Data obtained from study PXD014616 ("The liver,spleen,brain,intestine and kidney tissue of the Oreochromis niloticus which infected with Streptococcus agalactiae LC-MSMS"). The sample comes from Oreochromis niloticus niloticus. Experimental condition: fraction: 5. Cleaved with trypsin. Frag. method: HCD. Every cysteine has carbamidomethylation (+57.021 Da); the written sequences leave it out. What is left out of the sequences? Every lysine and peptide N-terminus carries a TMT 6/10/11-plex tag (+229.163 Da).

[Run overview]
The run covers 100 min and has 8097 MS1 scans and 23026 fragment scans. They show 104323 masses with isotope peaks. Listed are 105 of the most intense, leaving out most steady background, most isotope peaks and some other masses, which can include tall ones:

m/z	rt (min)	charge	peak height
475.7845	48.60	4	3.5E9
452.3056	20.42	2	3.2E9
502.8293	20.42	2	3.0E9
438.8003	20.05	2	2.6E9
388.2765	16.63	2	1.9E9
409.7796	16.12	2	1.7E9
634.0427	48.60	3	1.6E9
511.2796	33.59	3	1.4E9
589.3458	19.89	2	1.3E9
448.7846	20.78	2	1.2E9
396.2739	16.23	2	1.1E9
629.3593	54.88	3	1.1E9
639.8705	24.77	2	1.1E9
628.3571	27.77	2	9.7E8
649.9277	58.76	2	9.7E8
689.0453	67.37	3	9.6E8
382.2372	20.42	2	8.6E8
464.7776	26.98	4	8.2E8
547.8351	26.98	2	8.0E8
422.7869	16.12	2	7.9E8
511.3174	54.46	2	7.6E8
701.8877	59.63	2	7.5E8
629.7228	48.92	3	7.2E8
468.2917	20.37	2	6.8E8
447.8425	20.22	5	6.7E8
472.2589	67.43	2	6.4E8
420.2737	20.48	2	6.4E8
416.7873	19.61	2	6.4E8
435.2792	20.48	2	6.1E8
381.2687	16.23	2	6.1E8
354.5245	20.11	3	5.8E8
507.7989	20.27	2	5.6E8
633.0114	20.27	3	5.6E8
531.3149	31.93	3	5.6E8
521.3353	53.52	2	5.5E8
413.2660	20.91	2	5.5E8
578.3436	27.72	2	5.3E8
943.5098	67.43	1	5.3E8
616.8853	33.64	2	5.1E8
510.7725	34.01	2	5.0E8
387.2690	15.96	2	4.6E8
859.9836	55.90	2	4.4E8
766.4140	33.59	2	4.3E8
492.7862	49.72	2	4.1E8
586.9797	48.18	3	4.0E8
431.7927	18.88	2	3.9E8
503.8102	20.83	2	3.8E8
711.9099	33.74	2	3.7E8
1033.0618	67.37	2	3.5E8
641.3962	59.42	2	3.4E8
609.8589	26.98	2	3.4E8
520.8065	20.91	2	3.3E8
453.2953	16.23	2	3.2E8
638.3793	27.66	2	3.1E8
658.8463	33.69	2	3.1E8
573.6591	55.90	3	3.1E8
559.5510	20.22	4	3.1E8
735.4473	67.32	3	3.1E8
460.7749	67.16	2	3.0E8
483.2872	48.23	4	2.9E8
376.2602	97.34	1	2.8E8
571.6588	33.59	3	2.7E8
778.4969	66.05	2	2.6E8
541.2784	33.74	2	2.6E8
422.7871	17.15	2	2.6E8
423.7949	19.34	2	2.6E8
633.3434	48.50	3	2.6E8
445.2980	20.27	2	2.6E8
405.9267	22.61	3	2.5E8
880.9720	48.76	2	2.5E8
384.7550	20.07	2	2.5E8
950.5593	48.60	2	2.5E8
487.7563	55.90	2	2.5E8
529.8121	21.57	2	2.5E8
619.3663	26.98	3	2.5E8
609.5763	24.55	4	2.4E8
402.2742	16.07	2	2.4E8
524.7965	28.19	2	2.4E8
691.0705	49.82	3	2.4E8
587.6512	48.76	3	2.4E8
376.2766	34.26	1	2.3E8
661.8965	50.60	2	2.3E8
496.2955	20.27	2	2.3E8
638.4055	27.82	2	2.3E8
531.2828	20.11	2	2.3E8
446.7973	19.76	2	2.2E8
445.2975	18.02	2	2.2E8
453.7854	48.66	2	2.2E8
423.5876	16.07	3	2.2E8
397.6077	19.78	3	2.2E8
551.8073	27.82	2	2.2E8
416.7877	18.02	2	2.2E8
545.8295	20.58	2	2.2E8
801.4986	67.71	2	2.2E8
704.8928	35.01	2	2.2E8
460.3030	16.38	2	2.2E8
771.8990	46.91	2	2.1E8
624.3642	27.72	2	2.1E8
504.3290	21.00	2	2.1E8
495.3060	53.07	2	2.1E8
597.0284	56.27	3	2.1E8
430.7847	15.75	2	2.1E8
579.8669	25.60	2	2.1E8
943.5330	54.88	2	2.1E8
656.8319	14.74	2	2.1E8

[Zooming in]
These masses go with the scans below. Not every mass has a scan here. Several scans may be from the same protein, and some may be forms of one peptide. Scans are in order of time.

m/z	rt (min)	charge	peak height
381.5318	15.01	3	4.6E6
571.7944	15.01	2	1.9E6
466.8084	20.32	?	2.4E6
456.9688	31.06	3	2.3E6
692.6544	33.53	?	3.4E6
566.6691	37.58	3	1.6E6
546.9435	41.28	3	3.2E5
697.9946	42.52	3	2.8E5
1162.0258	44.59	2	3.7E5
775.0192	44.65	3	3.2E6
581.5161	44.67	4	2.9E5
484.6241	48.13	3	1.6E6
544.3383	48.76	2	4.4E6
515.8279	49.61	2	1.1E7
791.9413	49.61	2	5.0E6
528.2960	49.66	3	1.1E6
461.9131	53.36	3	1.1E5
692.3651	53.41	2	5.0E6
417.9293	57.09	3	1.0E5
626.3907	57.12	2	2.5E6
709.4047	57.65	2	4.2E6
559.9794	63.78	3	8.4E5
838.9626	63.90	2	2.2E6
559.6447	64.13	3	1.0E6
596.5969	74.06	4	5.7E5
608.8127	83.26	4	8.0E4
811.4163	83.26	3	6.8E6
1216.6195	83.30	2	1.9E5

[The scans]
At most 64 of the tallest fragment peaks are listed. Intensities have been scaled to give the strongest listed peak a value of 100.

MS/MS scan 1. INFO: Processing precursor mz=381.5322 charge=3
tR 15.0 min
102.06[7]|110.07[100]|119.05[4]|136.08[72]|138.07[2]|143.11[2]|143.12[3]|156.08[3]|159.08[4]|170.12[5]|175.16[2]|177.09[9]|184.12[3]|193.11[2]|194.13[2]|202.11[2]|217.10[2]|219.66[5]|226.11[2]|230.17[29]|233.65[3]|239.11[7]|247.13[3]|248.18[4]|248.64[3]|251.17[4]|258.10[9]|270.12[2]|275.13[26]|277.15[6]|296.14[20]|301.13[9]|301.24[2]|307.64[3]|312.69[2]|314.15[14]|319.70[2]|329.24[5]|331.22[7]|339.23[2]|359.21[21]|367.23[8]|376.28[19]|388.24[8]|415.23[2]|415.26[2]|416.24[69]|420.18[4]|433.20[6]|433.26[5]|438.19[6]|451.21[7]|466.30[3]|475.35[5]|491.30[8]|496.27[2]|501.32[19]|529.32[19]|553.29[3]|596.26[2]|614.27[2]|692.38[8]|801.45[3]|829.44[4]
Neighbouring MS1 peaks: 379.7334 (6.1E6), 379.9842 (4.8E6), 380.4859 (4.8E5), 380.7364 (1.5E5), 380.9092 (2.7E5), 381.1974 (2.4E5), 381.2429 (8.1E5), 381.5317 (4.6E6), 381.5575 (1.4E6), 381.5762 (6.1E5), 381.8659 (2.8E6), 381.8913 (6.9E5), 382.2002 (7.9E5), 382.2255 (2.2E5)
Peptide: EGIYHHTG (0.99)
Peak annotations: 102.06: E immonium | 110.07: H immonium | 136.08: Y immonium | 159.08: y2-H2O | 177.09: y2 | 217.10: y4-H2O++ | 226.11: y4++ | 230.17: tag ion | 239.11: HT internal | 247.13: HH-CO internal | 275.13: HH internal | 296.14: y3-H2O | 301.13: YH internal | 307.64: y5++ | 314.15: y3 | 331.22: a1 | 359.21: b1 | 388.24: a2 | 415.23: b5++ | 416.24: b2 | 433.20: y4-H2O | 438.19: YHH internal | 451.21: y4 | 501.32: a3 | 529.32: b3 | 596.26: y5-H2O | 614.27: y5 | 692.38: b4 | 801.45: a5 | 829.44: b5

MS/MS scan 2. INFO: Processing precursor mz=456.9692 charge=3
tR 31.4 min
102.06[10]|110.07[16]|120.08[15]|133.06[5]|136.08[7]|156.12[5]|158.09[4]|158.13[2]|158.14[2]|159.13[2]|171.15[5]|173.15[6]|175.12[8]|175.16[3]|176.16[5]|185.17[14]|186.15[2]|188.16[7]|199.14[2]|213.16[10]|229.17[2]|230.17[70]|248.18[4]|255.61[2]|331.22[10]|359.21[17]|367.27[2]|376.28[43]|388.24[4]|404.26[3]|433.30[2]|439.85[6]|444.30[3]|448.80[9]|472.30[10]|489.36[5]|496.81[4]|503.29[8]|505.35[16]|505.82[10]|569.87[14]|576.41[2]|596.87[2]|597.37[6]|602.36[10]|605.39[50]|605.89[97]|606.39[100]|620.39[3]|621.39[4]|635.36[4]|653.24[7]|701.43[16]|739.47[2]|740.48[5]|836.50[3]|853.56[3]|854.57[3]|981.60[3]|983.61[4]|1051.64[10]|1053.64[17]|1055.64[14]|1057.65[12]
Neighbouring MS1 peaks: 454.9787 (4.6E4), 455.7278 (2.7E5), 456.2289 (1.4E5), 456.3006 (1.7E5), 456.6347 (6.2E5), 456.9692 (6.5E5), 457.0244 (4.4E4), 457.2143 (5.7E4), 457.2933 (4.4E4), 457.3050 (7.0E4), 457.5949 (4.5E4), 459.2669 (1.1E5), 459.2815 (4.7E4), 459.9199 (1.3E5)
Peptide: no confident match

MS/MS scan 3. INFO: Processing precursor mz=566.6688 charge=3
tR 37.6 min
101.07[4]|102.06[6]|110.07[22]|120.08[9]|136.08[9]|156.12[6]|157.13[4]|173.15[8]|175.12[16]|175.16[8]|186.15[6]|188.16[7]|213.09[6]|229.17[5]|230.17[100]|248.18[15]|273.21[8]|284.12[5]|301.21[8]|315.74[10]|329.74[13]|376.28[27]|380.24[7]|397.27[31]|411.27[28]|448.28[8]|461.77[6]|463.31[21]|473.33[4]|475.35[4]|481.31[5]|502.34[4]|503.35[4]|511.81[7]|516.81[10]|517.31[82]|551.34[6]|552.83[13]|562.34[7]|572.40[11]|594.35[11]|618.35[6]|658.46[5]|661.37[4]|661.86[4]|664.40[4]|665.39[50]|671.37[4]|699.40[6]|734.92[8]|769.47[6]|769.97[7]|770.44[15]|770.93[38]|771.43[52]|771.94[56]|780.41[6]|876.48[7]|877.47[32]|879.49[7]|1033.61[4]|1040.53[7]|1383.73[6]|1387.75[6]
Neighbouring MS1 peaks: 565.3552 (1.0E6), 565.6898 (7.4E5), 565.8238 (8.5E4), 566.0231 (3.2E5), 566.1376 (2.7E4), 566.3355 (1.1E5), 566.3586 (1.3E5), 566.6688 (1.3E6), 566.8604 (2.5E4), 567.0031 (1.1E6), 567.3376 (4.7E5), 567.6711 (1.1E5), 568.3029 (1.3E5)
Peptide: AKYPDAMSK (0.99)
Peak annotations: 136.08: Y immonium | 230.17: tag ion | 273.21: a1 | 284.12: PDA internal | 301.21: b1 | 329.74: b2++ | 376.28: y1 | 411.27: b3++ | 463.31: y2 | 517.31: b5++ | 552.83: b6++ | 594.35: y3 | 618.35: b7++ | 658.46: b2 | 661.86: b8++ | 665.39: y4 | 699.40: y8++ | 780.41: y5 | 877.47: y6 | 1033.61: b5 | 1040.53: y7

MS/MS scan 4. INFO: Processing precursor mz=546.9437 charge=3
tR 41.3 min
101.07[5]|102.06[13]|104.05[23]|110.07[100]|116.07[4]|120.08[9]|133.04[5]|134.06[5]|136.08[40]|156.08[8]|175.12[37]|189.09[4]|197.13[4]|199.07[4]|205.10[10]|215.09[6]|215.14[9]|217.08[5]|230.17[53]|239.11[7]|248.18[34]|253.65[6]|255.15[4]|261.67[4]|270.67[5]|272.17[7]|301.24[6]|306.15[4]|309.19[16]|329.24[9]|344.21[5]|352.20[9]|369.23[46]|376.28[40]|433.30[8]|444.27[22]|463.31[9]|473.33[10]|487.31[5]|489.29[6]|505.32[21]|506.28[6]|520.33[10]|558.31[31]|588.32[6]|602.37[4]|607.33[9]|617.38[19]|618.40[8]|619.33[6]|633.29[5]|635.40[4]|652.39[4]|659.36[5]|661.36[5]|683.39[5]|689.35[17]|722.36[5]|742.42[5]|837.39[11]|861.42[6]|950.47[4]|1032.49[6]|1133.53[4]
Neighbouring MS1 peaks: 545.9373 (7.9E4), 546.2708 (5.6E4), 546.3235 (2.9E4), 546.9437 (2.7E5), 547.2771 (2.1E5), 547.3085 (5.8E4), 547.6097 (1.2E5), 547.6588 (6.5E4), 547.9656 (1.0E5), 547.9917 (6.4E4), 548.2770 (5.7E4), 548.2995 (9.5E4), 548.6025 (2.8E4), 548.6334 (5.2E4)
Peptide: VN(deam)NMLDDTHPPR (0.98)
Peak annotations: 104.05: M immonium | 110.07: H immonium | 175.12: y1 | 189.09: DT-CO internal | 199.07: DT-H2O internal | 217.08: DT internal | 230.17: tag ion | 239.11: TH internal | 253.65: y4++ | 255.15: y2-NH3 | 272.17: y2 | 301.24: a1 | 329.24: b1 | 352.20: y3-NH3 | 369.23: y3 | 444.27: b2 | 506.28: y4 | 558.31: b3 | 607.33: y5 | 661.36: a4 | 689.35: b4 | 722.36: y6 | 837.39: y7 | 950.47: y8 | 1032.49: b7 | 1133.53: b8

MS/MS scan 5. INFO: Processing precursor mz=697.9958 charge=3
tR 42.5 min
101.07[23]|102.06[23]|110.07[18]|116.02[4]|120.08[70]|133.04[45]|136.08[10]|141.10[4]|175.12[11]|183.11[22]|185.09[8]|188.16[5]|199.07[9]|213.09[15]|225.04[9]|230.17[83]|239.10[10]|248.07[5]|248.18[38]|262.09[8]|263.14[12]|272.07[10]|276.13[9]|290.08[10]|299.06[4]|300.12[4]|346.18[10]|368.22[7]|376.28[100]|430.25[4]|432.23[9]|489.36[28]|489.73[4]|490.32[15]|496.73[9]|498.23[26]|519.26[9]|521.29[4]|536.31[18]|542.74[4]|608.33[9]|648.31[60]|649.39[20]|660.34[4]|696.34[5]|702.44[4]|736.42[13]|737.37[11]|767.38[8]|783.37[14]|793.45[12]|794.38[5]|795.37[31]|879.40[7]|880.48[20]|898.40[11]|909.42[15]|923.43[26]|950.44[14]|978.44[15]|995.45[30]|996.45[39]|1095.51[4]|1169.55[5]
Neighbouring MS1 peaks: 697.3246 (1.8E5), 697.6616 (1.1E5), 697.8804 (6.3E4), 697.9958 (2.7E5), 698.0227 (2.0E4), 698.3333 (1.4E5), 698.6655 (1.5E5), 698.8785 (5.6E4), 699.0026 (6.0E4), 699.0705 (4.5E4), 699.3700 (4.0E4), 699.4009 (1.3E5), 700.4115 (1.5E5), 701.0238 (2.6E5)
Peptide: SDSEFQCESGSCIK (0.99)
Peak annotations: 101.07: Q immonium | 102.06: E immonium | 120.08: F immonium | 133.04: C(cam) immonium | 230.17: tag ion | 376.28: y1 | 432.23: b2 | 489.36: y2 | 519.26: b3 | 648.31: b4 | 649.39: y3 | 736.42: y4 | 767.38: a5 | 793.45: y5 | 795.37: b5 | 880.48: y6 | 923.43: b6 | 1169.55: y8

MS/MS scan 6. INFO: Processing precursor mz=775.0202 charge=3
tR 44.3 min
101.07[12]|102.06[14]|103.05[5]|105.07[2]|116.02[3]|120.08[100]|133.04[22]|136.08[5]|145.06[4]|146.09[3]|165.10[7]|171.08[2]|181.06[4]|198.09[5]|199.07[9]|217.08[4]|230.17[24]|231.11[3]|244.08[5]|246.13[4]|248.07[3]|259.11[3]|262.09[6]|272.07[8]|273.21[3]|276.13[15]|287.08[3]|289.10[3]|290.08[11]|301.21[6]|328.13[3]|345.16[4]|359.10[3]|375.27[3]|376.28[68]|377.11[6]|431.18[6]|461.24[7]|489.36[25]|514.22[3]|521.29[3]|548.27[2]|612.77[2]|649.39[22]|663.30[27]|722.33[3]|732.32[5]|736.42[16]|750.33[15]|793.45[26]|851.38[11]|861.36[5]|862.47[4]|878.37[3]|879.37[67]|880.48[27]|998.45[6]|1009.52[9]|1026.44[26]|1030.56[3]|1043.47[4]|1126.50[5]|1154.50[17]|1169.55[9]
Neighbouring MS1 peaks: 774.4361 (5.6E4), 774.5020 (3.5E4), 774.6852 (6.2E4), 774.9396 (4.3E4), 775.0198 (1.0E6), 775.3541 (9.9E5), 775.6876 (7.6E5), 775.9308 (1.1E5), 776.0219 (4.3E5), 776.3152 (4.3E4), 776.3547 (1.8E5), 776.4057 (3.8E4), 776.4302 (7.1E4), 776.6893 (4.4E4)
Relative to scan 5, this peptide measures about 231.07 Da heavier. Shared peaks include scan 5's y1, y2, y3, y4, y5, y6 and y8. Shifted by that mass: that scan's b2 to 663.30 (b4 here), b3 to 750.33 (b5 here), b4 to 879.37 (b6 here), b5 to 1026.44 (b7 here), b6 to 1154.50 (b8 here).
Peptide: ACSDSEFQCESGSCIK (0.99)
Peak annotations: 101.07: Q immonium | 102.06: E immonium | 120.08: F immonium | 133.04: C(cam) immonium | 145.06: SG internal | 199.07: SE-H2O internal | 217.08: SE internal | 230.17: tag ion | 248.07: CS internal | 262.09: CE-CO internal | 272.07: CE-H2O internal | 273.21: a1 | 276.13: FQ internal | 289.10: QC internal | 290.08: CE internal | 301.21: b1 | 359.10: CES-H2O internal | 376.28: y1 | 377.11: CES internal | 461.24: b2 | 489.36: y2 | 548.27: b3 | 649.39: y3 | 663.30: b4 | 722.33: a5 | 732.32: b5-H2O | 736.42: y4 | 750.33: b5 | 793.45: y5 | 851.38: a6 | 861.36: b6-H2O | 862.47: y6-H2O | 879.37: b6 | 880.48: y6 | 998.45: a7 | 1009.52: y7 | 1026.44: b7 | 1126.50: a8 | 1154.50: b8 | 1169.55: y8

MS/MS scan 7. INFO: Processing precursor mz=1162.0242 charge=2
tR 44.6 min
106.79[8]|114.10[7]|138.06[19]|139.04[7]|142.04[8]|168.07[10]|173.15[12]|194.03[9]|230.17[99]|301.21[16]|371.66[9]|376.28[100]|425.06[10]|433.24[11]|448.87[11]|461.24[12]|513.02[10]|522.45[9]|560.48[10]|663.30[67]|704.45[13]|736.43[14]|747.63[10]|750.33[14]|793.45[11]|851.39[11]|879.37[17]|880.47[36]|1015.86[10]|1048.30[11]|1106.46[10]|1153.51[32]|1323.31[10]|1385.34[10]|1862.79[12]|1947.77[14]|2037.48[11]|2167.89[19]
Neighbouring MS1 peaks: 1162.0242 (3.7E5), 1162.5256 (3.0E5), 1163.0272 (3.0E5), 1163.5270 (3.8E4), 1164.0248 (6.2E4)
The same neutral mass as scan 6, in a different charge state and at about the same time. Recurring here: scan 6's b2, b4, b5, b6, y1, y4, y5 and y6.
Peptide: ACSDSEFQCESGSCIK (0.99)
Peak annotations: 230.17: tag ion | 301.21: b1 | 376.28: y1 | 433.24: a2 | 461.24: b2 | 663.30: b4 | 736.43: y4 | 750.33: b5 | 793.45: y5 | 879.37: b6 | 880.47: y6 | 1153.51: precursor-NH3++ | 1862.79: y14 | 1947.77: b15

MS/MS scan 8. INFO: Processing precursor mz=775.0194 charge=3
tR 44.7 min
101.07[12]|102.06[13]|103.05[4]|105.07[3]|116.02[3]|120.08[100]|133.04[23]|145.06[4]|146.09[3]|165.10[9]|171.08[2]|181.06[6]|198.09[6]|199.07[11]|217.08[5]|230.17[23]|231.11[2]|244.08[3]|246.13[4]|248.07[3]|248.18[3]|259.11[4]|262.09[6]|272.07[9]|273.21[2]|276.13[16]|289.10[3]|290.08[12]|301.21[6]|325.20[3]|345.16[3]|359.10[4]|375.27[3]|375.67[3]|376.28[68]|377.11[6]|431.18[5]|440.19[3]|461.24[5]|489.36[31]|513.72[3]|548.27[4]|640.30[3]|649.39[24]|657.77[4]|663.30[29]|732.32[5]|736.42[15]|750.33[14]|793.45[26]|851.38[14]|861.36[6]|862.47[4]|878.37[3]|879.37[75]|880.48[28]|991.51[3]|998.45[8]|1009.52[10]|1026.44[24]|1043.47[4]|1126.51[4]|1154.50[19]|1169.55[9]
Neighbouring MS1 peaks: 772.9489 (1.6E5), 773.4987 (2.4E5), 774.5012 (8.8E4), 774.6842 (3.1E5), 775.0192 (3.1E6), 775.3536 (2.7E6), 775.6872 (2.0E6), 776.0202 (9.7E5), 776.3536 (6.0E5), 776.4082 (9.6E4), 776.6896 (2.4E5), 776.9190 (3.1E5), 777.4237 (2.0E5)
The same precursor as scan 6 and at about the same time. The peaks in common include scan 6's y1, y2, y3, y4, y5, y6, y7 and y8.
Peptide: ACSDSEFQCESGSCIK (0.99)
Peak annotations: 101.07: Q immonium | 102.06: E immonium | 120.08: F immonium | 133.04: C(cam) immonium | 145.06: SG internal | 199.07: SE-H2O internal | 217.08: SE internal | 230.17: tag ion | 248.07: CS internal | 262.09: CE-CO internal | 272.07: CE-H2O internal | 273.21: a1 | 276.13: FQ internal | 289.10: QC internal | 290.08: CE internal | 301.21: b1 | 325.20: y3++ | 359.10: CES-H2O internal | 376.28: y1 | 377.11: CES internal | 461.24: b2 | 489.36: y2 | 548.27: b3 | 640.30: y9-H2O++ | 649.39: y3 | 663.30: b4 | 732.32: b5-H2O | 736.42: y4 | 750.33: b5 | 793.45: y5 | 851.38: a6 | 861.36: b6-H2O | 862.47: y6-H2O | 879.37: b6 | 880.48: y6 | 991.51: y7-H2O | 998.45: a7 | 1009.52: y7 | 1026.44: b7 | 1126.51: a8 | 1154.50: b8 | 1169.55: y8

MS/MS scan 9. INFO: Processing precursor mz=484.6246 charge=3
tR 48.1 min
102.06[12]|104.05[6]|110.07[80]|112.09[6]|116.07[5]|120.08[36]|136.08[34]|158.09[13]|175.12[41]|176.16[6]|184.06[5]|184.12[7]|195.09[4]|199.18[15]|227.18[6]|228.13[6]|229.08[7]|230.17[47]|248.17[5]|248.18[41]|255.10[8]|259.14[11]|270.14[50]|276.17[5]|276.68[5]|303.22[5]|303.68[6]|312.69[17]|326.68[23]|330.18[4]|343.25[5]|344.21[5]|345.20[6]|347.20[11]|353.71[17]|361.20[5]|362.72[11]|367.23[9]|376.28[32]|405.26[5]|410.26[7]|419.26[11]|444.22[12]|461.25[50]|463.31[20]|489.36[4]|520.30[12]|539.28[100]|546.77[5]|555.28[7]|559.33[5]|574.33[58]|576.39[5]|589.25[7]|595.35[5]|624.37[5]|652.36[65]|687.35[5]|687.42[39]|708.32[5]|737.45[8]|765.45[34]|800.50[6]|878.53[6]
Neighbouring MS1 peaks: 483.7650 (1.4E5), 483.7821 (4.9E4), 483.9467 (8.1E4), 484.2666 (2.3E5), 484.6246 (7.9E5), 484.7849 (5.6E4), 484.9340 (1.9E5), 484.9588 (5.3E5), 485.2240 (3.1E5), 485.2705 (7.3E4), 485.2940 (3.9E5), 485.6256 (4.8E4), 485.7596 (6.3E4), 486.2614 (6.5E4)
Peptide: HGDLLLLNATR (0.99)
Peak annotations: 110.07: H immonium | 112.09: R-NH3 immonium | 158.09: y1-NH3 | 175.12: y1 | 184.12: b1++ | 199.18: LL-CO internal | 227.18: LL internal | 228.13: LN internal | 230.17: tag ion | 259.14: y2-NH3 | 270.14: b3++ | 276.17: y2 | 326.68: b4++ | 330.18: y3-NH3 | 344.21: y6++ | 347.20: y3 | 367.23: b1 | 444.22: y4-NH3 | 461.25: y4 | 539.28: b3 | 574.33: y5 | 624.37: a4 | 652.36: b4 | 687.42: y6 | 737.45: a5 | 765.45: b5 | 800.50: y7 | 878.53: b6

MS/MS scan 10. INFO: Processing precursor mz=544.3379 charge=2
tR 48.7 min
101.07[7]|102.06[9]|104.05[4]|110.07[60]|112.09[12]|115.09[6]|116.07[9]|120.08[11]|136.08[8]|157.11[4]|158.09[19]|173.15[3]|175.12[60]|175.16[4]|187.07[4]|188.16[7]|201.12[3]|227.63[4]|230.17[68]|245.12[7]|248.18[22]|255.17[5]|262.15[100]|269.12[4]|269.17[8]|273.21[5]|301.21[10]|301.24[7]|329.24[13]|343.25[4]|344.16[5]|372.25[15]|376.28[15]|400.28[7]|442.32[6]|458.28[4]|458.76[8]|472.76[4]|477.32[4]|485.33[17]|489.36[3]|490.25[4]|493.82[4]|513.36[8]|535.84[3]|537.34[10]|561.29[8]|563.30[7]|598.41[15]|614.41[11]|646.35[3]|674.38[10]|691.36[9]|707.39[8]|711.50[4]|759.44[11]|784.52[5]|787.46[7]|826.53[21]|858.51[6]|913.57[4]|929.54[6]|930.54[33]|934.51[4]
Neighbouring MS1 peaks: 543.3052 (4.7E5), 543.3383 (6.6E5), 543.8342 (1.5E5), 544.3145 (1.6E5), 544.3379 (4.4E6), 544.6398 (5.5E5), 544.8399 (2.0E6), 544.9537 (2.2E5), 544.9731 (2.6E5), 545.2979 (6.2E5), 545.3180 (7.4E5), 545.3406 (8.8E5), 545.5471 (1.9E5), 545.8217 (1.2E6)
Peptide: AAILLDSR (0.90)
Peak annotations: 112.09: R-NH3 immonium | 157.11: y1-H2O | 158.09: y1-NH3 | 175.12: y1 | 230.17: tag ion | 245.12: y2-NH3 | 262.15: y2 | 273.21: a1 | 301.21: b1 | 372.25: b2 | 485.33: b3 | 598.41: b4 | 711.50: b5 | 787.46: y7 | 826.53: b6 | 913.57: b7

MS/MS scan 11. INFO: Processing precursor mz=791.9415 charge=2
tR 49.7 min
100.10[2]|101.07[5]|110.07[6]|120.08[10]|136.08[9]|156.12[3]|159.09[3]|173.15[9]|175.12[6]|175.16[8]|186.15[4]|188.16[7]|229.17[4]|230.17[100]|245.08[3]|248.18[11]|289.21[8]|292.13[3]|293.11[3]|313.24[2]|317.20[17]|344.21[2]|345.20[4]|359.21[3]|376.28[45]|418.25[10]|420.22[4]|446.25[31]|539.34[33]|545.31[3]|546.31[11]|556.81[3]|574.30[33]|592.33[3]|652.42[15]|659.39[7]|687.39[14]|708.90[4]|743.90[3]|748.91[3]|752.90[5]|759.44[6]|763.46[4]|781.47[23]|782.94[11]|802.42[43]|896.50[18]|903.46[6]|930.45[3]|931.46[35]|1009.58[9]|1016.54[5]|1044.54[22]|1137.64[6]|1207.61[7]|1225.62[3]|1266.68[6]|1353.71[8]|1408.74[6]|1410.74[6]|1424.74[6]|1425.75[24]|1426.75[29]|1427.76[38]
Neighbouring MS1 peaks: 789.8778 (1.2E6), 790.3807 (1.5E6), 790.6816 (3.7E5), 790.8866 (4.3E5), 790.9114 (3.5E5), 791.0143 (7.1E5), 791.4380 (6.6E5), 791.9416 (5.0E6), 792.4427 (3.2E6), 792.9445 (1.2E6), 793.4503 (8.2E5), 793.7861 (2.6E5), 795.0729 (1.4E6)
Peptide: SEQIDEIYK (0.99)
Peak annotations: 101.07: Q immonium | 136.08: Y immonium | 230.17: tag ion | 245.08: DE internal | 289.21: a1 | 317.20: b1 | 376.28: y1 | 418.25: a2 | 446.25: b2 | 539.34: y2 | 546.31: a3 | 574.30: b3 | 652.42: y3 | 659.39: a4 | 687.39: b4 | 763.46: y4-H2O | 781.47: y4 | 782.94: precursor-H2O++ | 802.42: b5 | 896.50: y5 | 903.46: a6 | 931.46: b6 | 1009.58: y6 | 1016.54: a7 | 1044.54: b7 | 1137.64: y7 | 1207.61: b8 | 1266.68: y8

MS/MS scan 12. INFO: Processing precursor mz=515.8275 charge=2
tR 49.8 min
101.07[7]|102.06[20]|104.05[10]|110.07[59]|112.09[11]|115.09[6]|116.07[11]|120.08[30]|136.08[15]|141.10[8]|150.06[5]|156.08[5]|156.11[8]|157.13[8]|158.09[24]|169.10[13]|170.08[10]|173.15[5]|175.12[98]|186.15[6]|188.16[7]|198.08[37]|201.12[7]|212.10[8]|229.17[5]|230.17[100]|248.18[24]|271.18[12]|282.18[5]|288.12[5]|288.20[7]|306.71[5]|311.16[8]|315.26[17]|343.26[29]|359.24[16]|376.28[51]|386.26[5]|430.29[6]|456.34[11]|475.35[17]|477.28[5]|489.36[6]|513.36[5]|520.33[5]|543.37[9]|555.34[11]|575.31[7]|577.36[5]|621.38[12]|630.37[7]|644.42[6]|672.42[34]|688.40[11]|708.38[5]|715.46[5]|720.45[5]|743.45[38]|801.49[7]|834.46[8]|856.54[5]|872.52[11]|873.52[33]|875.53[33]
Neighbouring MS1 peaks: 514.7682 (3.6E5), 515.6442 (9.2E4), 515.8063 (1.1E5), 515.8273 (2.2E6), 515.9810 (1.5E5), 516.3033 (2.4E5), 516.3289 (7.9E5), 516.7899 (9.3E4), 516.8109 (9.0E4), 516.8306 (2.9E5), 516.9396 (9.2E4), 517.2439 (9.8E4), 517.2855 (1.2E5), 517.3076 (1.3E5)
Peptide: LLSEAIR (0.30); ILSEAIR (0.30); LISEALR (0.05); LLSEALR (0.05); another sequence or form (0.30)
Peak annotations under the best match: 102.06: E immonium | 112.09: R-NH3 immonium | 158.09: y1-NH3 | 175.12: y1 | 230.17: tag ion | 271.18: y2-NH3 | 288.12: SEA internal | 288.20: y2 | 315.26: a1 | 343.26: b1 | 359.24: y3 | 456.34: b2 | 543.37: b3 | 575.31: y5 | 644.42: a4 | 672.42: b4 | 688.40: y6 | 715.46: a5 | 743.45: b5 | 856.54: b6

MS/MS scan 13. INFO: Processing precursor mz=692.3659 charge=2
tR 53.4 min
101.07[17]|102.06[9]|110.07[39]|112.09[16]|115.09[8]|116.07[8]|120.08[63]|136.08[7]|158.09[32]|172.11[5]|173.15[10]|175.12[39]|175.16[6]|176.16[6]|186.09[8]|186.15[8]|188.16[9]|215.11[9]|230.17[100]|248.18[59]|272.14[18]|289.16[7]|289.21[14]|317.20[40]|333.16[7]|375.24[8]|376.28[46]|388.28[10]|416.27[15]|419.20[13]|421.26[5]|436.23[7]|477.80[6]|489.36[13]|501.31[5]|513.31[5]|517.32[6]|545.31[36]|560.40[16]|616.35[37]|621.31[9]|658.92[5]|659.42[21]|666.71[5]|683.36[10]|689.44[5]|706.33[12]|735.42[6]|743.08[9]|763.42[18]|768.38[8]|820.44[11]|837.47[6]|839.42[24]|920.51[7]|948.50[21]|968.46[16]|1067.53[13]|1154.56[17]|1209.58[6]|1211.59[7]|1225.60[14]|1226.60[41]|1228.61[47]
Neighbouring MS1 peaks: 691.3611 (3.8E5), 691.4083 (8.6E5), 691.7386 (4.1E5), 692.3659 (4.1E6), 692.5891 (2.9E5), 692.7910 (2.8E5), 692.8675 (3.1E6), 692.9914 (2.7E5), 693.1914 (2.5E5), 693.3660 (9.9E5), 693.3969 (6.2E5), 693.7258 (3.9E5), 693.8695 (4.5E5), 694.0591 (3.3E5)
Peptide: SVEAFGQFGGR (0.99)
Peak annotations: 101.07: Q immonium | 102.06: E immonium | 112.09: R-NH3 immonium | 120.08: F immonium | 158.09: y1-NH3 | 175.12: y1 | 186.09: GQ internal | 215.11: y2-NH3 | 230.17: tag ion | 272.14: y3-NH3 | 289.16: y3 | 289.21: a1 | 317.20: b1 | 333.16: FGQ internal | 388.28: a2 | 416.27: b2 | 419.20: y4-NH3 | 436.23: y4 | 517.32: a3 | 545.31: b3 | 616.35: b4 | 621.31: y6 | 683.36: precursor-H2O++ | 735.42: a5 | 763.42: b5 | 768.38: y7 | 820.44: b6 | 839.42: y8 | 920.51: a7 | 948.50: b7 | 968.46: y9 | 1067.53: y10

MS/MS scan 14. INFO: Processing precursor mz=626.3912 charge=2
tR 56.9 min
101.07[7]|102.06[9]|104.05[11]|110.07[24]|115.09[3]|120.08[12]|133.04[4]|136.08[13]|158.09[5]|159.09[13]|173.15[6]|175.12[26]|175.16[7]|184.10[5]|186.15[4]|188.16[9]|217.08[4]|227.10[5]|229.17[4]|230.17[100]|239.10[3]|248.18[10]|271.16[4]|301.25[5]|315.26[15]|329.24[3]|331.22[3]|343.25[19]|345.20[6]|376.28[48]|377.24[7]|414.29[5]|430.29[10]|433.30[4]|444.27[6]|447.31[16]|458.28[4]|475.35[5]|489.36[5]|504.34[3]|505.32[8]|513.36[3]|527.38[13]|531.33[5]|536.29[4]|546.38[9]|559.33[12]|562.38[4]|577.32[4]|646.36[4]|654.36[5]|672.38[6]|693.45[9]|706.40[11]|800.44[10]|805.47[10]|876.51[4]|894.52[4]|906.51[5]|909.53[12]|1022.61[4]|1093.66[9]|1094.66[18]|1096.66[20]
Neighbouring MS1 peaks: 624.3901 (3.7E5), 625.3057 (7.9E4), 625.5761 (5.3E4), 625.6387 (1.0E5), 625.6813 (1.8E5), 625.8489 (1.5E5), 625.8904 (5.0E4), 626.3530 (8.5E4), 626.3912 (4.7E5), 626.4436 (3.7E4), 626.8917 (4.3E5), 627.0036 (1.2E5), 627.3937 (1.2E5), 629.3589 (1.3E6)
Peptide: LSEFVAK (0.98)
Peak annotations: 102.06: E immonium | 120.08: F immonium | 230.17: tag ion | 315.26: a1 | 343.25: b1 | 376.28: y1 | 430.29: b2 | 447.31: y2 | 531.33: a3 | 546.38: y3 | 559.33: b3 | 693.45: y4 | 706.40: b4 | 805.47: b5 | 876.51: b6 | 909.53: y6

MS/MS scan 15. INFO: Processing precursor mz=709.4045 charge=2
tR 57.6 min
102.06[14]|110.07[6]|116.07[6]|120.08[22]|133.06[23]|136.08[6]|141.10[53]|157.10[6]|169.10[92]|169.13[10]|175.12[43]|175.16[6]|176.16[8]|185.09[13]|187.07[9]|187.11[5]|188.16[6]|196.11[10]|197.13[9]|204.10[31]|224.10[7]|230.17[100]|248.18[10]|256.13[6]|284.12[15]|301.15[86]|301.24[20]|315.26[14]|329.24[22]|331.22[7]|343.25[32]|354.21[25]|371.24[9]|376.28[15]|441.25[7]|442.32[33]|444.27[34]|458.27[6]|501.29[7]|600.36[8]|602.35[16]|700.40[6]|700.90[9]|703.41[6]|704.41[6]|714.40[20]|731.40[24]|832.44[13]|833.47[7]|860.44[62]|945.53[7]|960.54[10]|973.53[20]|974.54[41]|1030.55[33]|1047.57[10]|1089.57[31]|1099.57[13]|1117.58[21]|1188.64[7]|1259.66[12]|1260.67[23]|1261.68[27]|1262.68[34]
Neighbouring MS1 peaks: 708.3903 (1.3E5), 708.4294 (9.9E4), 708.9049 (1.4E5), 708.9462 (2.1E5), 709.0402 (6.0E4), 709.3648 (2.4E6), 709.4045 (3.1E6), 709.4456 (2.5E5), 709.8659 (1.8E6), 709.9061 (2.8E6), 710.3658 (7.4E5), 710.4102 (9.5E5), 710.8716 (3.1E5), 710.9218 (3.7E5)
Peptide: VDGVNFVSPVR (0.99)
Peak annotations: 120.08: F immonium | 175.12: y1 | 230.17: tag ion | 301.24: a1 | 329.24: b1 | 354.21: y3-NH3 | 371.24: y3 | 441.25: y4-NH3 | 444.27: b2 | 458.27: y4 | 501.29: b3 | 600.36: b4 | 700.40: precursor-H2O++ | 700.90: precursor-NH3++ | 704.41: y6 | 714.40: b5 | 960.54: b7 | 974.54: y9 | 1030.55: b8-NH3 | 1047.57: b8 | 1089.57: y10

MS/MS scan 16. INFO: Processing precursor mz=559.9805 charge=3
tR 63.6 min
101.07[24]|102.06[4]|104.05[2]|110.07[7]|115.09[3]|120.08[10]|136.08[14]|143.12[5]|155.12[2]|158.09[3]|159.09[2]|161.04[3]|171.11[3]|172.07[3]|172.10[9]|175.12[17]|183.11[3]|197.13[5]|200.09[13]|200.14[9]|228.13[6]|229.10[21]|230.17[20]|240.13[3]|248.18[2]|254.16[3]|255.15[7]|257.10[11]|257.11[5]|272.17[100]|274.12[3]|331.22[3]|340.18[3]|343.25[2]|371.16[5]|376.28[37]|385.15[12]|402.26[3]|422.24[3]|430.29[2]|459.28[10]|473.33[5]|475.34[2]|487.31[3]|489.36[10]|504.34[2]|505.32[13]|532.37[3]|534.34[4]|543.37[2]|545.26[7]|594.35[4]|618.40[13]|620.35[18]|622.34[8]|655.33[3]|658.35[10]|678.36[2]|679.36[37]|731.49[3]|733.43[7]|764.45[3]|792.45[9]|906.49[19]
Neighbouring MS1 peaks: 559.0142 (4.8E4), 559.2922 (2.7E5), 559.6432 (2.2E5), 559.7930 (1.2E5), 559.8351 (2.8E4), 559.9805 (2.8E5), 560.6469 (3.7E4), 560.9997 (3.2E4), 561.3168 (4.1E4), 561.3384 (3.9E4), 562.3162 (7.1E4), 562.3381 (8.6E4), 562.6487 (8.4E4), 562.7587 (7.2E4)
Peptide: TAGYGINILGTDPR via the M+1 peak (0.99)
Peak annotations: 136.08: Y immonium | 143.12: GI-CO internal | 158.09: y1-NH3 | 171.11: GI internal | 175.12: y1 | 200.14: IN-CO internal | 228.13: IN internal | 230.17: tag ion | 254.16: y2-H2O | 255.15: y2-NH3 | 272.17: y2 | 331.22: b1 | 371.16: GTDP internal | 402.26: b2 | 459.28: b3 | 545.26: y5 | 594.35: a4 | 622.34: b4 | 658.35: y6 | 679.36: b5 | 764.45: a6 | 792.45: b6 | 906.49: b7

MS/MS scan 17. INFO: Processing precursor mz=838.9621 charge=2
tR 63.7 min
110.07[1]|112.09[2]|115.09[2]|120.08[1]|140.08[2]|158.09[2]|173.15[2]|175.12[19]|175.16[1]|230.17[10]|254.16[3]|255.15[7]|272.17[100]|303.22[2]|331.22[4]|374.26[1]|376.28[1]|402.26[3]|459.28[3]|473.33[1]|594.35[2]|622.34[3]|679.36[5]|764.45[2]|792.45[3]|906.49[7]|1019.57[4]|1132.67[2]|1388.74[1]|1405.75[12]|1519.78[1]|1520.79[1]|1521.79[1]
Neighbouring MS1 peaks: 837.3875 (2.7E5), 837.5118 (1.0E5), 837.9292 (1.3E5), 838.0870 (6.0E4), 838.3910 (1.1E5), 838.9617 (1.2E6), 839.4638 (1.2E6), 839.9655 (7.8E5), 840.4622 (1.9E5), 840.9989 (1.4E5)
Peptide: TAGYGINILGTDPR (0.99)
Peak annotations: 112.09: R-NH3 immonium | 158.09: y1-NH3 | 175.12: y1 | 230.17: tag ion | 254.16: y2-H2O | 255.15: y2-NH3 | 272.17: y2 | 303.22: a1 | 331.22: b1 | 374.26: a2 | 402.26: b2 | 459.28: b3 | 594.35: a4 | 622.34: b4 | 679.36: b5 | 764.45: a6 | 792.45: b6 | 906.49: b7 | 1019.57: b8 | 1132.67: b9 | 1388.74: b12-NH3 | 1405.75: b12

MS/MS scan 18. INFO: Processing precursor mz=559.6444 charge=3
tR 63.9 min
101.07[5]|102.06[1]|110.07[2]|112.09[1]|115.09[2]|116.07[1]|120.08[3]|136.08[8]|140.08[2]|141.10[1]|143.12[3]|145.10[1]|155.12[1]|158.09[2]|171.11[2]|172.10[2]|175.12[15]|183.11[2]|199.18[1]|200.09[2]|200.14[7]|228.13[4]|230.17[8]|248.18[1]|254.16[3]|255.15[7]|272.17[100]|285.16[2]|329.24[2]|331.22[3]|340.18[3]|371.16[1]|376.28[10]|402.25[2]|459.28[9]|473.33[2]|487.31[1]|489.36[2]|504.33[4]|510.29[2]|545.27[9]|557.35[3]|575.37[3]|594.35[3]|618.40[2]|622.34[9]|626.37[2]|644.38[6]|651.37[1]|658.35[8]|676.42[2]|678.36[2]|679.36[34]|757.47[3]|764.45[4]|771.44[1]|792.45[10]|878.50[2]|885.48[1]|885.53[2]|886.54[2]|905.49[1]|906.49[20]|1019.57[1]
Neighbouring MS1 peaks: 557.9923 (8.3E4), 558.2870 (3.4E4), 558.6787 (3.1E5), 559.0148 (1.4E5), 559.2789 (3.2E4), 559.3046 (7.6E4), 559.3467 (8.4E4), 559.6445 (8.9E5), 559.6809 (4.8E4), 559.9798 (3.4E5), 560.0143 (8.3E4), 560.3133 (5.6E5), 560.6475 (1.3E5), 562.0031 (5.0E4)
The same neutral mass as scan 17, in a different charge state and at about the same time. Shared peaks include scan 17's b3, b4, b5, b6, b7, b8, y1 and y2.
Peptide: TAGYGINILGTDPR (0.99)
Peak annotations: 112.09: R-NH3 immonium | 136.08: Y immonium | 143.12: GI-CO internal | 158.09: y1-NH3 | 171.11: GI internal | 175.12: y1 | 200.14: IN-CO internal | 228.13: IN internal | 230.17: tag ion | 254.16: y2-H2O | 255.15: y2-NH3 | 272.17: y2 | 285.16: GIN internal | 331.22: b1 | 371.16: GTDP internal | 402.25: b2 | 459.28: b3 | 545.27: y5 | 594.35: a4 | 622.34: b4 | 651.37: a5 | 658.35: y6 | 679.36: b5 | 764.45: a6 | 771.44: y7 | 792.45: b6 | 878.50: a7 | 885.48: y8 | 906.49: b7 | 1019.57: b8

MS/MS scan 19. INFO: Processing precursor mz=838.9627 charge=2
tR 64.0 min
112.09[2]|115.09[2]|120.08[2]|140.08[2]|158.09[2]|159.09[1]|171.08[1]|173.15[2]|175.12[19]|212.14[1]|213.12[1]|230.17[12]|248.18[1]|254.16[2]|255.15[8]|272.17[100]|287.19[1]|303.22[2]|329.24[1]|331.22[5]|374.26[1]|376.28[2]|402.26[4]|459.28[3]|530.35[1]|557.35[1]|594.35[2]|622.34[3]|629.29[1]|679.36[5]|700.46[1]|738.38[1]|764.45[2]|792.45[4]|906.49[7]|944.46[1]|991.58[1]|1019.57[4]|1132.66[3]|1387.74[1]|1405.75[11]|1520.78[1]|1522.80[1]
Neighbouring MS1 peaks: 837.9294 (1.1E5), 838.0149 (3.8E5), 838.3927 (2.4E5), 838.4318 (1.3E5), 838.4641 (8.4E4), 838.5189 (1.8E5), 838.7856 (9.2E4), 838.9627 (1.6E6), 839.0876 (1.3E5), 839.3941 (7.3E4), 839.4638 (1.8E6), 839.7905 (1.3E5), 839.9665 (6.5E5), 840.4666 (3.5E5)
The same neutral mass as scan 18, in a different charge state and at about the same time. Recurring here: scan 18's b3, b4, b5, b6, b7, b8, y1 and y2.
Peptide: TAGYGINILGTDPR (0.99)
Peak annotations: 112.09: R-NH3 immonium | 158.09: y1-NH3 | 175.12: y1 | 230.17: tag ion | 254.16: y2-H2O | 255.15: y2-NH3 | 272.17: y2 | 303.22: a1 | 331.22: b1 | 374.26: a2 | 402.26: b2 | 459.28: b3 | 594.35: a4 | 622.34: b4 | 679.36: b5 | 764.45: a6 | 792.45: b6 | 906.49: b7 | 991.58: a8 | 1019.57: b8 | 1132.66: b9 | 1387.74: b12-H2O | 1405.75: b12

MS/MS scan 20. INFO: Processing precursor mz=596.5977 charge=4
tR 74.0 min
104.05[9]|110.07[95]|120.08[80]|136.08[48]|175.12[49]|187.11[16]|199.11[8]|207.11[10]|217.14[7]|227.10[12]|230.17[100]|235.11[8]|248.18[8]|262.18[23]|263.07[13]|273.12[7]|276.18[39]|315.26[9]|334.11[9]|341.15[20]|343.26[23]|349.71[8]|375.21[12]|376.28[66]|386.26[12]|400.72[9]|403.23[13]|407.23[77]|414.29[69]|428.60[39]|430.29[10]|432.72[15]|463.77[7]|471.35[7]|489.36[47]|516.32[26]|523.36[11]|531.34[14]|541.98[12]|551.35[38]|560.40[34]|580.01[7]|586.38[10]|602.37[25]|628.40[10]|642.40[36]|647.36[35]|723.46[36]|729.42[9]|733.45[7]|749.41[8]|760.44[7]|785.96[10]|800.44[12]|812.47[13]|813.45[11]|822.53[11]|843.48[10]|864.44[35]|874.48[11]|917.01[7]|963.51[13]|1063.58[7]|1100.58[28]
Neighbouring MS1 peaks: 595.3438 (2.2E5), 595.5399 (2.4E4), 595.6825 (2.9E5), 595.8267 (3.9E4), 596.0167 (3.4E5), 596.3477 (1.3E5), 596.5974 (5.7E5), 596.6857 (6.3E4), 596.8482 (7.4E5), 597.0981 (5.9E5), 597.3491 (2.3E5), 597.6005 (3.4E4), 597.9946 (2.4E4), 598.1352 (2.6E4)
Peptide: IAHFDLKPENIMLLDR (0.99)
Peak annotations: 104.05: M immonium | 110.07: H immonium | 120.08: F immonium | 175.12: y1 | 199.11: PE-CO internal | 227.10: PE internal | 230.17: tag ion | 273.12: y2-NH3 | 276.18: b3++ | 315.26: a1 | 341.15: PEN internal | 343.26: b1 | 349.71: b4++ | 403.23: y3 | 407.23: b5++ | 414.29: b2 | 428.60: b7+++ | 463.77: b6++ | 471.35: LK internal | 516.32: y4 | 523.36: a3 | 541.98: b10+++ | 551.35: b3 | 586.38: DLK internal | 642.40: b7++ | 647.36: y5 | 729.42: y10++ | 733.45: FDLK internal | 760.44: y6 | 785.96: y11++ | 812.47: b10++ | 813.45: b5 | 843.48: y12++ | 874.48: y7 | 917.01: y13++ | 1100.58: y9
Probably co-isolated: TVTAM(ox)DVVYALK/3 at m/z 595.68, with 376.28: y1 | 430.29: b2 | 489.36: y2 | 531.34: b3 | 560.40: y3 | 602.37: b4 | 723.46: y4 | 749.41: b5 | 822.53: y5 | 864.44: b6 | 963.51: b7

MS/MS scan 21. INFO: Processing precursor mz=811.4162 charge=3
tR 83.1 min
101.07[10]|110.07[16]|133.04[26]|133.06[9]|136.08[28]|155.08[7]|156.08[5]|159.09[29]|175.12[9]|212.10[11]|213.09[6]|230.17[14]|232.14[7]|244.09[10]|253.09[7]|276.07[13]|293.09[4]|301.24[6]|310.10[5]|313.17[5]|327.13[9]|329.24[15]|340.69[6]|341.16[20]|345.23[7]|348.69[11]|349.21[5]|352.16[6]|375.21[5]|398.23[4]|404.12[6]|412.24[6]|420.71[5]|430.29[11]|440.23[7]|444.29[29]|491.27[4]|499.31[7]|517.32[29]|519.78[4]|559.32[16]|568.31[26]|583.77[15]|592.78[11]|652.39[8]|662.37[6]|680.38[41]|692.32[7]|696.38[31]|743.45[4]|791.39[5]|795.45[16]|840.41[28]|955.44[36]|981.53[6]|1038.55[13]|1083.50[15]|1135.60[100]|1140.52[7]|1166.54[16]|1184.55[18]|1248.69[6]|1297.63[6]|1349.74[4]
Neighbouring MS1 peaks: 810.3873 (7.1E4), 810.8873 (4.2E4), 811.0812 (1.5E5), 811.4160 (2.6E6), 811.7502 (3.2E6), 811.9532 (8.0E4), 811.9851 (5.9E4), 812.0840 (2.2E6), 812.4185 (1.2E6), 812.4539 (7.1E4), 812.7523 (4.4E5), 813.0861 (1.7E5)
Peptide: VTSYCDQTLPGWVHDVLGR (0.99)
Peak annotations: 101.07: Q immonium | 110.07: H immonium | 133.04: C(cam) immonium | 136.08: Y immonium | 155.08: PG internal | 159.09: W immonium | 175.12: y1 | 230.17: tag ion | 232.14: y2 | 244.09: DQ internal | 253.09: HD internal | 276.07: CD internal | 301.24: a1 | 329.24: b1 | 341.16: PGW internal | 345.23: y3 | 348.69: y6++ | 352.16: VHD internal | 398.23: y7++ | 404.12: CDQ internal | 430.29: b2 | 440.23: PGWV internal | 444.29: y4 | 491.27: y8++ | 499.31: b3-H2O | 517.32: b3 | 519.78: y9++ | 559.32: y5 | 568.31: y10++ | 652.39: a4 | 662.37: b4-H2O | 680.38: b4 | 692.32: PGWVHD internal | 696.38: y6 | 795.45: y7 | 840.41: b5 | 955.44: b6 | 981.53: y8 | 1038.55: y9 | 1083.50: b7 | 1135.60: y10 | 1166.54: b8-H2O | 1184.55: b8 | 1248.69: y11 | 1297.63: b9 | 1349.74: y12

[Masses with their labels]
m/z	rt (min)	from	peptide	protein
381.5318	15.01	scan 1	EGIYHHTG	CTSC
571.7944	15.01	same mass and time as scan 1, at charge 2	EGIYHHTG	CTSC
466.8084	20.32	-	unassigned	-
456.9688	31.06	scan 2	unassigned	-
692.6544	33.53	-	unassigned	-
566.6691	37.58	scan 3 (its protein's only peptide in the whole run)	AKYPDAMSK	lg15h6orf58 (rests on one peptide)
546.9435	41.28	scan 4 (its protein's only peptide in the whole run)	VN(deam)NMLDDTHPPR	plaat1l (rests on one peptide)
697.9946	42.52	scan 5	SDSEFQCESGSCIK	Complement component C9 (I3JYR0)
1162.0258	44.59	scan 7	ACSDSEFQCESGSCIK	Complement component C9 (I3JYR0)
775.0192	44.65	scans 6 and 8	ACSDSEFQCESGSCIK	Complement component C9 (I3JYR0)
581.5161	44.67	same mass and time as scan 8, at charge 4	ACSDSEFQCESGSCIK	Complement component C9 (I3JYR0)
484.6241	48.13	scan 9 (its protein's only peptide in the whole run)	HGDLLLLNATR	AMDHD1 (rests on one peptide)
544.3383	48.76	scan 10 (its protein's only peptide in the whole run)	AAILLDSR	COG1 (rests on one peptide)
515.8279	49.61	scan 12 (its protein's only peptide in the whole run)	LLSEAIR (only a guess)	PRPSAP2, if the peptide is right (rests on one peptide)
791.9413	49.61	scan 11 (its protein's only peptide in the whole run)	SEQIDEIYK	plaat1l (rests on one peptide)
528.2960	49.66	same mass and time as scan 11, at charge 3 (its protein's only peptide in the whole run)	SEQIDEIYK	plaat1l (rests on one peptide)
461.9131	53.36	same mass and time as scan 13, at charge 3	SVEAFGQFGGR	Complement component C9 (I3JYR0)
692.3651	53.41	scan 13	SVEAFGQFGGR	Complement component C9 (I3JYR0)
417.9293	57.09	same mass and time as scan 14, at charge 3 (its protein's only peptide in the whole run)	LSEFVAK	phf11 (rests on one peptide)
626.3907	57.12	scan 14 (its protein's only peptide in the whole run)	LSEFVAK	phf11 (rests on one peptide)
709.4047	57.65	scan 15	VDGVNFVSPVR	CTSC
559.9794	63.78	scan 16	TAGYGINILGTDPR via the M+1 peak	Complement component C9 (I3JYR0)
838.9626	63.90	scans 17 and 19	TAGYGINILGTDPR	Complement component C9 (I3JYR0)
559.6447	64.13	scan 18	TAGYGINILGTDPR	Complement component C9 (I3JYR0)
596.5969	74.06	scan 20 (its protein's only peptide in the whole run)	IAHFDLKPENIMLLDR	DAPK2 (rests on one peptide)
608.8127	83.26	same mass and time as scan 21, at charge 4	VTSYCDQTLPGWVHDVLGR	CTSC
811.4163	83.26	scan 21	VTSYCDQTLPGWVHDVLGR	CTSC
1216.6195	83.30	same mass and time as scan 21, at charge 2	VTSYCDQTLPGWVHDVLGR	CTSC

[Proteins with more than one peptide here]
- Scans 1, 15 and 21: 3 peptides of Dipeptidyl peptidase 1 (CTSC, I3JC51). These scans cover residues 112-130, 235-245 and 379-386 of its 457 residues.
- Scans 4 and 11: 2 peptides of Phospholipase A and acyltransferase 1-like (plaat1l, I3J6U5). These scans cover residues 81-92 and 133-141 of its 156 residues.
- Scans 5, 6, 7, 8, 13, 16, 17, 18 and 19: 4 peptides of Complement component C9 (c9, I3JYR0). These scans cover residues 59-69, 94-109 and 148-161 of its 586 residues.